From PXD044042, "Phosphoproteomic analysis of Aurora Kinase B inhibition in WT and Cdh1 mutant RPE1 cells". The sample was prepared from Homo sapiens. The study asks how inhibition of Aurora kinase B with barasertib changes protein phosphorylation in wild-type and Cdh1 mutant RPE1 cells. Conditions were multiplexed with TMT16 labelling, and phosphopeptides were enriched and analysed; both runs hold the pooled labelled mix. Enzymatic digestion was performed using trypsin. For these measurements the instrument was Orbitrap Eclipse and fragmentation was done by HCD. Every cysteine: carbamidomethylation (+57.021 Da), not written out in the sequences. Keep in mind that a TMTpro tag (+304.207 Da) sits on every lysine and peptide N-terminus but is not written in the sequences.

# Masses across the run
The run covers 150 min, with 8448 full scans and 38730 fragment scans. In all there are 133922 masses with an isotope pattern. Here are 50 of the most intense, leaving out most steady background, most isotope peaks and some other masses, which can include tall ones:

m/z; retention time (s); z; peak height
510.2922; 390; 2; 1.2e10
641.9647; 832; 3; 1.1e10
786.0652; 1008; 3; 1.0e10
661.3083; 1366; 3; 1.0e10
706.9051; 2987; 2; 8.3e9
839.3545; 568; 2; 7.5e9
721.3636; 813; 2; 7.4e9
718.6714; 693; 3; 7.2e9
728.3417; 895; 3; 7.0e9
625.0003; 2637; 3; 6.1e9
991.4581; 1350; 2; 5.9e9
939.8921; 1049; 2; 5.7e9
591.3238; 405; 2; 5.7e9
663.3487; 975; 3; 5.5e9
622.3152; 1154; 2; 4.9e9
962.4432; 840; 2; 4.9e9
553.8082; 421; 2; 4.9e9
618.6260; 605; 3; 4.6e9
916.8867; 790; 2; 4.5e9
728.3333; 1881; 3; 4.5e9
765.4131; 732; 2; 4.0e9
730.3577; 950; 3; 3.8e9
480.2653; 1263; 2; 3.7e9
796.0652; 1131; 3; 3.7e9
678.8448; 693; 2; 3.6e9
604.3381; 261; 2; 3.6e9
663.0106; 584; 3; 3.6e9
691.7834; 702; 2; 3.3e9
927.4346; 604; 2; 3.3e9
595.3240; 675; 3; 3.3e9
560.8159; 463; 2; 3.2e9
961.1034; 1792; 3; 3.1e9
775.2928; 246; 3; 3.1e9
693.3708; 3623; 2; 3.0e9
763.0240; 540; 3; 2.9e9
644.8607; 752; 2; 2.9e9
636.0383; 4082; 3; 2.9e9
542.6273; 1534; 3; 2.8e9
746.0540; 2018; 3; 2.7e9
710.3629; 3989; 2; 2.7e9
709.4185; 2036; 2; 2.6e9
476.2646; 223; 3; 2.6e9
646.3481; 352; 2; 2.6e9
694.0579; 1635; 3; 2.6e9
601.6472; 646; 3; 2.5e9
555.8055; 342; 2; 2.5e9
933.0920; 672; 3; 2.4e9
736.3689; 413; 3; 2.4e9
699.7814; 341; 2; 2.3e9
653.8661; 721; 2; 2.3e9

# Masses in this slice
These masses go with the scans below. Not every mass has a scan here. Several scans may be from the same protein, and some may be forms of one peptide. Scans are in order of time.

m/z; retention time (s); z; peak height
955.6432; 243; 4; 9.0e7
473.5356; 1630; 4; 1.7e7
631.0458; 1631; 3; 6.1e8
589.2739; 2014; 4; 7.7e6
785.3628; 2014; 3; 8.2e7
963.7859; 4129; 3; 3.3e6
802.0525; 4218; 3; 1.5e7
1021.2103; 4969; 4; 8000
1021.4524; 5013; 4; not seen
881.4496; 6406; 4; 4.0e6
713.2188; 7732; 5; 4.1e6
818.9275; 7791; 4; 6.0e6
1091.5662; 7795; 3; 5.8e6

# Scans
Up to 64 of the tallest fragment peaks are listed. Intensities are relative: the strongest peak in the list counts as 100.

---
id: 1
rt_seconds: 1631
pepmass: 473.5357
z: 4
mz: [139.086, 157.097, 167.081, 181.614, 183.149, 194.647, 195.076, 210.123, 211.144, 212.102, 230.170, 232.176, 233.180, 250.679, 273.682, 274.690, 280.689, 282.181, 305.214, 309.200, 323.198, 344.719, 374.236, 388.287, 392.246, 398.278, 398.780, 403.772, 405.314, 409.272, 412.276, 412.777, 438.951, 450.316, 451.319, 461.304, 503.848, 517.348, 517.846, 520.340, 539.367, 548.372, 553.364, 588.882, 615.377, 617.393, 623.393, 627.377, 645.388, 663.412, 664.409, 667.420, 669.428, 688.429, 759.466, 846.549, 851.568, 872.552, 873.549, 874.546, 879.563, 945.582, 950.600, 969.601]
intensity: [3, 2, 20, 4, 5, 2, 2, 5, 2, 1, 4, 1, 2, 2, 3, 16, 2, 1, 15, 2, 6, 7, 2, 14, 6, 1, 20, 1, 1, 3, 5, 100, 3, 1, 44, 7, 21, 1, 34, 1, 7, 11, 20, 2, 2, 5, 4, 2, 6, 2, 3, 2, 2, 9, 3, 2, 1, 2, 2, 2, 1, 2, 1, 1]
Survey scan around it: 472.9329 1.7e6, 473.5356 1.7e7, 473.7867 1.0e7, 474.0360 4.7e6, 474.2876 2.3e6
First choice: SKPLAAS[Phospho]PK
How sure: very high, 99%
From: Microtubule-associated protein 1B (MAP1B, P46821)
Ions assigned: 412.777 is b2++, 451.319 is y1+, 517.846 is b4++, 553.364 is b5++, 274.690 is y2++, 305.214 is cleaved tag, 548.372 is y2+, 688.429 is y4-H3PO4+, 461.304 is b3++, 344.719 is y4-H3PO4++, 392.246 is b1+, 617.393 is y3-H3PO4+, 183.149 is internal-PL-CO, 623.393 is b7-H3PO4++, 759.466 is y5-H3PO4+, 874.546 is y6-H3PO4+ M+2, 309.200 is y3-H3PO4++, 873.549 is y6-H3PO4+ M+1, 588.882 is b6++, 211.144 is internal-PL, 872.552 is y6-H3PO4+, 403.772 is b2-H2O++, 969.601 is y7-H3PO4+, 282.181 is internal-PLA

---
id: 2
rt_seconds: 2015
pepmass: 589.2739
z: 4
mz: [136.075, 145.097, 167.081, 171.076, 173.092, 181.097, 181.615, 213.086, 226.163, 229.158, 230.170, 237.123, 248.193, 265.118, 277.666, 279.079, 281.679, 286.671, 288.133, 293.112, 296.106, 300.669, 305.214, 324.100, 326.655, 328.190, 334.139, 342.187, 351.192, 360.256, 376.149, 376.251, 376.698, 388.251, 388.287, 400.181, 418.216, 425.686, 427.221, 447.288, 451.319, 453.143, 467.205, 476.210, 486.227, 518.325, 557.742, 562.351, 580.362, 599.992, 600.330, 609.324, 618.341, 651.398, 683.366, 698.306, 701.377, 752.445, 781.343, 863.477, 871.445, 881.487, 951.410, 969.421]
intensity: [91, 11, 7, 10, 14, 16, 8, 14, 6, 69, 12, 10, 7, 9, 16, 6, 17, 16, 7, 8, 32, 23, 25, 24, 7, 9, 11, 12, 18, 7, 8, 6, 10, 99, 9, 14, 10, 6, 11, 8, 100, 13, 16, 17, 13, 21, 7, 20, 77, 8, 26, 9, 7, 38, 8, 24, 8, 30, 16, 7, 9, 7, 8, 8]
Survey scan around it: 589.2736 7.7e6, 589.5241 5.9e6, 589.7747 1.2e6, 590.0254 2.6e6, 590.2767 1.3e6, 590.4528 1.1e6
First choice: T[Phospho]PDTSTYCYETAEK
How sure: very high, 99%
From: Microtubule-associated protein 1B (MAP1B, P46821)
Ions assigned: 451.319 is y1+, 136.075 is immonium Y, 580.362 is y2+, 651.398 is y3+, 296.106 is internal-YC-CO, 752.445 is y4+, 600.330 is b3-H3PO4+, 305.214 is cleaved tag, 324.100 is internal-YC, 698.306 is b3+, 562.351 is y2-H2O+, 281.679 is y2-H2O++, 781.343 is b4-H2O+, 213.086 is internal-PD, 173.092 is internal-TA, 486.227 is b1+, 453.143 is internal-CYE, 145.097 is internal-TA-CO, 237.123 is internal-TY-CO, 265.118 is internal-TY, 293.112 is internal-YE, 701.377 is b4-H3PO4+, 969.421 is b6-H2O+, 881.487 is y5+, 863.477 is y5-H2O+, 226.163 is y1++

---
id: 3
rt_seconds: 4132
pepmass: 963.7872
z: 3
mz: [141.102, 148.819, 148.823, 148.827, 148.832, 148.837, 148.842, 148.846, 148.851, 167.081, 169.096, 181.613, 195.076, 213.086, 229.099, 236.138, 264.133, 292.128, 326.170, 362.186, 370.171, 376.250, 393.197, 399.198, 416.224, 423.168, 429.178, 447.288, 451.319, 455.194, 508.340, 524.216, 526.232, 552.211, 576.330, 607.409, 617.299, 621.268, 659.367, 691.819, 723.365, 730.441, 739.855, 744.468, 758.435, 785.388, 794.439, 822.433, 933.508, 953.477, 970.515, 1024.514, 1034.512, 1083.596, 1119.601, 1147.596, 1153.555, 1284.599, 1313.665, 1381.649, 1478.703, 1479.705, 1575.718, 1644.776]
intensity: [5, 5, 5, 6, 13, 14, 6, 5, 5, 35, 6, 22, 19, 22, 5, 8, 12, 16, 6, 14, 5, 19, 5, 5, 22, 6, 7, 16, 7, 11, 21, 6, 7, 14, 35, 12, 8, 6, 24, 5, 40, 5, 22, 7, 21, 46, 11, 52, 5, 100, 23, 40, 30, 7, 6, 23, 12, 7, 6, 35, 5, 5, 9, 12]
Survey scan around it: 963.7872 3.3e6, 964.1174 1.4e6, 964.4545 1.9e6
First choice: AAEM[Oxidation]VPDLPS[Phospho]PPMEAPAPASNPSGR
How sure: very high, 99%
From: TOM1-like protein 2 (TOM1L2, Q6ZVM7)
Ions assigned: 953.477 is y10+, 822.433 is b5+, 785.388 is y8+, 1024.514 is y11+, 723.365 is b4+, 576.330 is b3+, 1381.649 is y14+, 1034.512 is b7+, 659.367 is b4-CH4SO+, 1147.596 is b8+, 970.515 is b7-CH4SO+, 739.855 is y15++, 416.224 is y4+, 213.086 is internal-PD, 758.435 is b5-CH4SO+, 376.250 is b1+, 447.288 is b2+, 1153.555 is y12+, 1644.776 is y17-H3PO4+, 455.194 is internal-PPME, 794.439 is a5+, 617.299 is y6+, 526.232 is internal-PPMEA, 1083.596 is b8-CH4SO+, 429.178 is internal-PMEA, 1284.599 is y13+, 326.170 is internal-PDL, 1119.601 is a8+, 169.096 is internal-AP, 1313.665 is b10-H3PO4+, 370.171 is internal-PASN, 1479.705 is y15+ M+1, 141.102 is internal-AP-CO, 1478.703 is y15+, 393.197 is y8++, 399.198 is y4-NH3+, 229.099 is internal-PM

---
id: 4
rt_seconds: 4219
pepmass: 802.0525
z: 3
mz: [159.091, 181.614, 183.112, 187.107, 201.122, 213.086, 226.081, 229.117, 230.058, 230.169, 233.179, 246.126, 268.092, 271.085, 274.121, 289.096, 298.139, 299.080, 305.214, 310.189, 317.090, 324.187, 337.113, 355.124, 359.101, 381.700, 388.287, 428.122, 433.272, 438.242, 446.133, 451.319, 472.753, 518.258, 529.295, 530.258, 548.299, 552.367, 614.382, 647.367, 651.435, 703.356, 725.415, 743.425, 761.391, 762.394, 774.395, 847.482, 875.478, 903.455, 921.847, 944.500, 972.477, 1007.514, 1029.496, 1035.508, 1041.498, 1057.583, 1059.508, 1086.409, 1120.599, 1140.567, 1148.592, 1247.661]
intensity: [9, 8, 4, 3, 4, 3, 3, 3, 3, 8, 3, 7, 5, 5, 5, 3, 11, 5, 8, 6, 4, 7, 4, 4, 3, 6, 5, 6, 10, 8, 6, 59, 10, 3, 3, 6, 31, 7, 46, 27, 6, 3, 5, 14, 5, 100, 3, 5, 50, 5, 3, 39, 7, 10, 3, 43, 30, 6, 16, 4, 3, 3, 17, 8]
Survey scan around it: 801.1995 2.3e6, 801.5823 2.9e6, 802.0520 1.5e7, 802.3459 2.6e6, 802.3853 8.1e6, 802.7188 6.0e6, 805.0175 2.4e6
First choice: QDVDLCLVSS[Phospho]CEYK
How sure: high, 85%
Also possible: QDVDLCLVS[Phospho]SCEYK (very low, 10%)
From: Microtubule-associated protein 1B (MAP1B, P46821)
Ions assigned for the first candidate: 762.394 is b4+, 451.319 is y1+, 875.478 is b5+, 614.382 is y2+, 1035.508 is b6+, 548.299 is b2+, 647.367 is b3+, 1148.592 is b7+, 1059.508 is y6-H3PO4+, 743.425 is y3+, 433.272 is b1+, 1007.514 is a6+, 305.214 is cleaved tag, 1247.661 is b8+, 972.477 is y5-H3PO4+, 246.126 is internal-LC-CO, 530.258 is y6-H3PO4++, 725.415 is y3-H2O+, 274.121 is internal-LC, 903.455 is y4+, 847.482 is a5+, 201.122 is internal-DL-CO, 1120.599 is a7+, 229.117 is internal-DL, 187.107 is internal-VS

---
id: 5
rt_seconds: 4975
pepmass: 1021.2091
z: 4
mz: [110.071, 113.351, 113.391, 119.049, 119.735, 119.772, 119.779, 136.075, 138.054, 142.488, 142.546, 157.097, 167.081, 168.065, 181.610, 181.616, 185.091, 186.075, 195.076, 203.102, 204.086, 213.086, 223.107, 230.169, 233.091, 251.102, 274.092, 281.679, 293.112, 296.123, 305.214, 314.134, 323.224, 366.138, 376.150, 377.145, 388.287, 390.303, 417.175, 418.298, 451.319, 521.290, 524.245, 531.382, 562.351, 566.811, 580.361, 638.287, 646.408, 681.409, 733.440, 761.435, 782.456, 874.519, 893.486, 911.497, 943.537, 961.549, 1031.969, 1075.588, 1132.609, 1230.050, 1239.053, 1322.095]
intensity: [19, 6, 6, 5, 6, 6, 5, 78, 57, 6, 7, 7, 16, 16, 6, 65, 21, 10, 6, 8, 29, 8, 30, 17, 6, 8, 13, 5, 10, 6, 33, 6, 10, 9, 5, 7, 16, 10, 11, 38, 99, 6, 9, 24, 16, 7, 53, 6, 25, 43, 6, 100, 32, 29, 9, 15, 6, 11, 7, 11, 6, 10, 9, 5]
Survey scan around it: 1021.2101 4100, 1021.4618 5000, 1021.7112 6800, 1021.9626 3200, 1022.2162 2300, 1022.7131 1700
First choice: LLDDISNGYDDSEDGGHTLGDPSYS[Phospho]YETTEK
How sure: very low, 30%
Also possible: LLDDISNGYDDSEDGGHTLGDPS[Phospho]YSYETTEK (very low, 15%); LLDDISNGYDDS[Phospho]EDGGHTLGDPSYSYETTEK (very low, 15%); LLDDISNGYDDSEDGGHT[Phospho]LGDPSYSYETTEK (very low, 10%)
From: Microtubule-associated protein 1B (MAP1B, P46821), if the peptide is right
Ions assigned for the first candidate: 761.435 is b4+, 451.319 is y1+, 136.075 is immonium Y, 580.361 is y2+, 681.409 is y3+, 418.298 is b1+, 305.214 is cleaved tag, 782.456 is y4+, 223.107 is internal-SY-CO, 874.519 is b5+, 646.408 is b3+, 531.382 is b2+, 185.091 is internal-PS, 110.071 is immonium H, 167.081 is internal-PS-H2O, 562.351 is y2-H2O+, 911.497 is y5+, 961.549 is b6+, 1075.588 is b7+, 293.112 is internal-YE, 390.303 is a1+, 1230.050 is y20-H3PO4++, 1239.053 is b21-NH3++, 893.486 is y5-H2O+, 203.102 is internal-TT, 251.102 is internal-SY, 213.086 is internal-DP, 157.097 is internal-PS-CO, 943.537 is b6-H2O+, 733.440 is a4+, 233.091 is internal-SY-H2O, 1132.609 is b8+, 281.679 is y2-H2O++

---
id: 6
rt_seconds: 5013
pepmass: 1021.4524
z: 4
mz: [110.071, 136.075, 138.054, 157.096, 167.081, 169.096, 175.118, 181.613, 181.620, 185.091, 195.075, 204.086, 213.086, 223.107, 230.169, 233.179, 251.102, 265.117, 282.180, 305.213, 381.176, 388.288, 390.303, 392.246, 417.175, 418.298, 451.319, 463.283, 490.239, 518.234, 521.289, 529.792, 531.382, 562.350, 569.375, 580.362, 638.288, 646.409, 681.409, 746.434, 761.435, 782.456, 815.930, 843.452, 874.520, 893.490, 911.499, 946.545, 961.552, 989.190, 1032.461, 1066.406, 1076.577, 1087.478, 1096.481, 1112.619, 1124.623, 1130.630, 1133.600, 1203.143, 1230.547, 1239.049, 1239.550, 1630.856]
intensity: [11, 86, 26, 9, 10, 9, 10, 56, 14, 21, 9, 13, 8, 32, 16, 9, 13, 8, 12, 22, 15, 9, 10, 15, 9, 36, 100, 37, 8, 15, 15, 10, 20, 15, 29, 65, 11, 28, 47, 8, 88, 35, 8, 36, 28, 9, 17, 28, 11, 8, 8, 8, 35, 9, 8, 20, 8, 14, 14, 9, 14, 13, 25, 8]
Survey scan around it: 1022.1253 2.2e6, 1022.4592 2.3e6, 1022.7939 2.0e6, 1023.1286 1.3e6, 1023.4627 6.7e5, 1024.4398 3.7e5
First choice: LLDDISN[Deamidated]GY[Phospho]DDSEDGGHTLGDPSYSYETTEK
How sure: high, 90%
From: Microtubule-associated protein 1B (MAP1B, P46821)
Ions assigned: 451.319 is y1+, 761.435 is b4+, 136.075 is immonium Y, 580.362 is y2+, 681.409 is y3+, 418.298 is b1+, 782.456 is y4+, 1076.577 is b7+, 223.107 is internal-SY-CO, 874.520 is b5+, 646.409 is b3+, 305.213 is cleaved tag, 185.091 is internal-PS, 531.382 is b2+, 911.499 is y5+, 562.350 is y2-H2O+, 1133.600 is b8+, 251.102 is internal-SY, 110.071 is immonium H, 961.552 is b6+, 167.081 is internal-PS-H2O, 390.303 is a1+, 893.490 is y5-H2O+, 157.096 is internal-PS-CO, 213.086 is internal-DP

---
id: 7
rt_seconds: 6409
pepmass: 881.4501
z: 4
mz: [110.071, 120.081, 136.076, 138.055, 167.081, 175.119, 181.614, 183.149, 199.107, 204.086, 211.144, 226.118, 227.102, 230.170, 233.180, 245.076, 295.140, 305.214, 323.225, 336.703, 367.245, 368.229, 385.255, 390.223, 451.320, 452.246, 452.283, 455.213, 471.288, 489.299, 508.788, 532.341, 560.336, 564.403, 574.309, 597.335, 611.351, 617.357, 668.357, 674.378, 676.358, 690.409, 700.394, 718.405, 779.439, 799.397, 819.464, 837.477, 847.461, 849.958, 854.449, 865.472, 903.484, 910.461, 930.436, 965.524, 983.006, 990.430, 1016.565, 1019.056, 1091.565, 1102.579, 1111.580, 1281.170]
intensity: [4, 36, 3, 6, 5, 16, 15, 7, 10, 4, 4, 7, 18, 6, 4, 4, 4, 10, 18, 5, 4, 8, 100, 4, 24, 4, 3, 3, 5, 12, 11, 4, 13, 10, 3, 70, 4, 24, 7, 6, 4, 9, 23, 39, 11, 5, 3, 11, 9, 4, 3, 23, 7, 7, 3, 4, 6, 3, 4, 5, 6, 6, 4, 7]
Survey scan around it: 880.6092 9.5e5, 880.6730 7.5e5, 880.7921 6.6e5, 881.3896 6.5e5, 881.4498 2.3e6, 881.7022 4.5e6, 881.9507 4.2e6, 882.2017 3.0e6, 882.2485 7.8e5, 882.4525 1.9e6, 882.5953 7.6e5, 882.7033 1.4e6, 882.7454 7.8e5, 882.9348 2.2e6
First choice: QQDLNIM[Oxidation]VLASSSTVVMQDESFPACK
How sure: very low, 35%
Also possible: QQDLNIMVLASSSTVVM[Oxidation]QDESFPACK (very low, 20%)
From: Microtubule-associated protein 1B (MAP1B, P46821), if the peptide is right
Ions assigned for the first candidate: 120.081 is immonium F, 451.320 is y1+, 779.439 is y4+, 305.214 is cleaved tag, 903.484 is b5+, 611.351 is y2+, 390.223 is y4++, 676.358 is b3+, 1016.565 is b6+

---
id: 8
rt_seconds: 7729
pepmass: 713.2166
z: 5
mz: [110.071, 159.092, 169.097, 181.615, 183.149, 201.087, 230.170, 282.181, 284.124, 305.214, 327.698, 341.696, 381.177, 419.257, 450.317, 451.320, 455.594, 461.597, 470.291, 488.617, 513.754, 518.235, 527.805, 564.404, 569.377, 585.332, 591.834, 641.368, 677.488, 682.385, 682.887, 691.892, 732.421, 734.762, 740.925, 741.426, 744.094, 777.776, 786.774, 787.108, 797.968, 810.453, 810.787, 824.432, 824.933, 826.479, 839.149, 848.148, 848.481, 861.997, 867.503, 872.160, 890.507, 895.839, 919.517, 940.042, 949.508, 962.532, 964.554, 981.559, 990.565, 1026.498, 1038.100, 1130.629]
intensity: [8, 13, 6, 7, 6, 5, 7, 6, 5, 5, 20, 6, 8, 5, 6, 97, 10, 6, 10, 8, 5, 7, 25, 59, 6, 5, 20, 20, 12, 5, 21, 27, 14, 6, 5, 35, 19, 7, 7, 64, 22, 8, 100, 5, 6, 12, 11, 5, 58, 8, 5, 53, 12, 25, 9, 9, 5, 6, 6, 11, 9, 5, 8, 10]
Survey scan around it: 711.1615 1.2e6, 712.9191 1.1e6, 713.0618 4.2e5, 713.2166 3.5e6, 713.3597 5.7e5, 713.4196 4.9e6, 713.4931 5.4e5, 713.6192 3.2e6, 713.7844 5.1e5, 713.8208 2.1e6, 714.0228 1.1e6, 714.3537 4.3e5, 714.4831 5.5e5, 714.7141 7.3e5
First choice: SKDDQVTVIGAGVTLHEALAAAELLK
How sure: very high, 99%
From: Transketolase (TKT, P29401)
Ions assigned: 810.787 is b18+++, 451.320 is y1+, 787.108 is b17+++, 564.404 is y2+, 848.481 is b19+++, 872.160 is b20+++, 741.426 is b8++, 691.892 is b7++, 527.805 is b4++, 895.839 is b21+++, 797.968 is b9++, 682.887 is b7-H2O++, 591.834 is b5++, 641.368 is b6++, 744.094 is b16+++, 732.421 is b8-H2O++, 890.507 is b12++, 677.488 is y3+, 826.479 is b10++, 981.559 is b14-H2O++, 470.291 is b3++, 919.517 is b22+++, 990.565 is b14++, 940.042 is b13++, 861.997 is b11++, 1038.100 is b15-H2O++, 110.071 is immonium H, 962.532 is b23+++, 305.214 is cleaved tag, 201.087 is internal-EA

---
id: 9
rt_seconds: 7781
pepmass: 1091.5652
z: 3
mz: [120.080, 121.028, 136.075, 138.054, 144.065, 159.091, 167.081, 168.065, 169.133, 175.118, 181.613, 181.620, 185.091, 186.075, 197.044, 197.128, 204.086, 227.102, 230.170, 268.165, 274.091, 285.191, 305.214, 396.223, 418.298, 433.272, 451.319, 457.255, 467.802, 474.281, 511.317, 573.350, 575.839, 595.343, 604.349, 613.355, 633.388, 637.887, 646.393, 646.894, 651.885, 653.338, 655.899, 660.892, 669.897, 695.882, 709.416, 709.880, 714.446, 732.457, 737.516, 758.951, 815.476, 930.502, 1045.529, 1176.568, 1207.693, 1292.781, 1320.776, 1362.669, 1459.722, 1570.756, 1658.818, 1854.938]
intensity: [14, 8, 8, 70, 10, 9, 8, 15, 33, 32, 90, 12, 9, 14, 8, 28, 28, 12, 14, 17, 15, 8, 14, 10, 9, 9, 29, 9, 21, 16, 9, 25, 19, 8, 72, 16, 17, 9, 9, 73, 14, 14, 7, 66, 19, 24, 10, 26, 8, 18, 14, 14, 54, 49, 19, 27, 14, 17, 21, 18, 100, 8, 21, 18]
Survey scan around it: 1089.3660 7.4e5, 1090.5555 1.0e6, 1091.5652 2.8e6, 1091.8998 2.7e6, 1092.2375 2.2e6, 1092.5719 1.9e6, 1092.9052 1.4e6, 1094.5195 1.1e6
First choice: KQS[Phospho]SEGIPVAQPSVMDDIEVWLR
How sure: high, 90%
Also possible: KQSS[Phospho]EGIPVAQPSVMDDIEVWLR (very low, 10%)
From: TOM1-like protein 2 (TOM1L2, Q6ZVM7)
Ions assigned for the first candidate: 1459.722 is y12+, 604.349 is b6-H3PO4++, 660.892 is b7-H3PO4++, 815.476 is y6+, 930.502 is y7+, 169.133 is internal-PV-CO, 175.118 is y1+, 197.128 is internal-PV, 1176.568 is y9+, 709.880 is b7++, 573.350 is y4+, 1658.818 is y14+, 1320.776 is b7-H3PO4+, 467.802 is b3-H3PO4++, 1045.529 is y8+, 575.839 is b5-H3PO4++, 1854.938 is y16+, 1362.669 is y11+, 268.165 is internal-GIP, 474.281 is y3+, 1207.693 is b6-H3PO4+, 653.338 is b6++, 758.951 is b9-H3PO4++, 737.516 is b1+, 305.214 is cleaved tag, 396.223 is internal-PVAQ, 709.416 is b8-H3PO4++, 511.317 is b4-H3PO4++, 159.091 is immonium W, 457.255 is y3-NH3+, 185.091 is internal-PS, 1570.756 is y13-NH3+, 167.081 is internal-PS-H2O

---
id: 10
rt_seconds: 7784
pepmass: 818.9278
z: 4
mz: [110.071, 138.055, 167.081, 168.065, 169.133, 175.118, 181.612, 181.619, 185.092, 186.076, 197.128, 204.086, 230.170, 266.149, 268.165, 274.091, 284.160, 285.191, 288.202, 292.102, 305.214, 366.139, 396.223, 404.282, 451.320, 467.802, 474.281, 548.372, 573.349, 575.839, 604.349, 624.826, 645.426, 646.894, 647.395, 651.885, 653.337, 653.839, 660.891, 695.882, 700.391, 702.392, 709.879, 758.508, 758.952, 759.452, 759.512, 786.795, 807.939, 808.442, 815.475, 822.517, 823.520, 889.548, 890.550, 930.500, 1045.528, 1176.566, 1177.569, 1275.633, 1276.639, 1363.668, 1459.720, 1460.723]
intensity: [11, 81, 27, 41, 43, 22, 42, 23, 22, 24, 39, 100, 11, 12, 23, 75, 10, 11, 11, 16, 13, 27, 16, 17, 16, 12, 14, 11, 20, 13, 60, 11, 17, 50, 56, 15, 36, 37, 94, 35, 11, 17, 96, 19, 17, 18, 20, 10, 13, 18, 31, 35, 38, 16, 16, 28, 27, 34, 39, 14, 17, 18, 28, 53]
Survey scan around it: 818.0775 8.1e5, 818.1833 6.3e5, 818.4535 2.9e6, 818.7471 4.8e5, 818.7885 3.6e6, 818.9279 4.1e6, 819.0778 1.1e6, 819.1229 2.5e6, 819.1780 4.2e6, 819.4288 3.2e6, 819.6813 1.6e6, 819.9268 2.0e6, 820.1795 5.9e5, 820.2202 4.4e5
Same neutral mass as scan 9, in a different charge state and at about the same time. Shared peaks include scan 9's y1+, y3+, y4+, y6+, y7+, y8+, y9+ and y12+.
First choice: KQS[Phospho]SEGIPVAQPSVMDDIEVWLR
How sure: high, 90%
Also possible: KQSS[Phospho]EGIPVAQPSVMDDIEVWLR (very low, 10%)
From: TOM1-like protein 2 (TOM1L2, Q6ZVM7)
Ions assigned for the first candidate: 709.879 is b7++, 660.891 is b7-H3PO4++, 604.349 is b6-H3PO4++, 1177.569 is y9+ M+1, 653.839 is b6++ M+1, 653.337 is b6++, 1176.566 is y9+, 815.475 is y6+, 930.500 is y7+, 1459.720 is y12+, 1045.528 is y8+, 268.165 is internal-GIP, 175.118 is y1+, 573.349 is y4+, 759.452 is b9-H3PO4++ M+1, 808.442 is b9++ M+1, 702.392 is y5+, 1276.639 is y10+ M+1, 758.952 is b9-H3PO4++, 396.223 is internal-PVAQ, 474.281 is y3+, 1275.633 is y10+, 575.839 is b5-H3PO4++, 807.939 is b9++, 305.214 is cleaved tag, 266.149 is internal-PSV-H2O, 467.802 is b3-H3PO4++, 624.826 is b5++, 288.202 is y2+, 284.160 is internal-PSV

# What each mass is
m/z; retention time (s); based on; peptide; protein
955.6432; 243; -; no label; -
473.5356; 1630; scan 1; SKPLAAS[Phospho]PK; MAP1B
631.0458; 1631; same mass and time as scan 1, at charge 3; SKPLAAS[Phospho]PK; MAP1B
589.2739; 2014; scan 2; T[Phospho]PDTSTYCYETAEK; MAP1B
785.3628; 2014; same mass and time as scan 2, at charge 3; T[Phospho]PDTSTYCYETAEK; MAP1B
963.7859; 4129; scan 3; AAEM[Oxidation]VPDLPS[Phospho]PPMEAPAPASNPSGR; TOM1L2
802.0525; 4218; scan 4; QDVDLCLVSS[Phospho]CEYK (site uncertain); MAP1B
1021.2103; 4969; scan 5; LLDDISNGYDDSEDGGHTLGDPSYS[Phospho]YETTEK (only a guess); MAP1B, if the peptide is right
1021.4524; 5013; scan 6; LLDDISN[Deamidated]GY[Phospho]DDSEDGGHTLGDPSYSYETTEK; MAP1B
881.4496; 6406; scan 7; QQDLNIM[Oxidation]VLASSSTVVMQDESFPACK (only a guess); MAP1B, if the peptide is right
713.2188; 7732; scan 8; SKDDQVTVIGAGVTLHEALAAAELLK; TKT
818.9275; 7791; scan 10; KQS[Phospho]SEGIPVAQPSVMDDIEVWLR (site uncertain); TOM1L2
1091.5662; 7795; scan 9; KQS[Phospho]SEGIPVAQPSVMDDIEVWLR (site uncertain); TOM1L2

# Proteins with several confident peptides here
- Scans 1, 2, 4 and 6: 4 peptides of Microtubule-associated protein 1B (MAP1B, P46821). These scans cover residues 1983-2013, 2034-2047, 2078-2091 and 2265-2273 of its 2468 residues. Scans 5 and 7 may belong here too.
- Scans 3, 9 and 10: 2 peptides of TOM1-like protein 2 (TOM1L2, Q6ZVM7). These scans cover residues 421-443 and 470-494 of its 507 residues.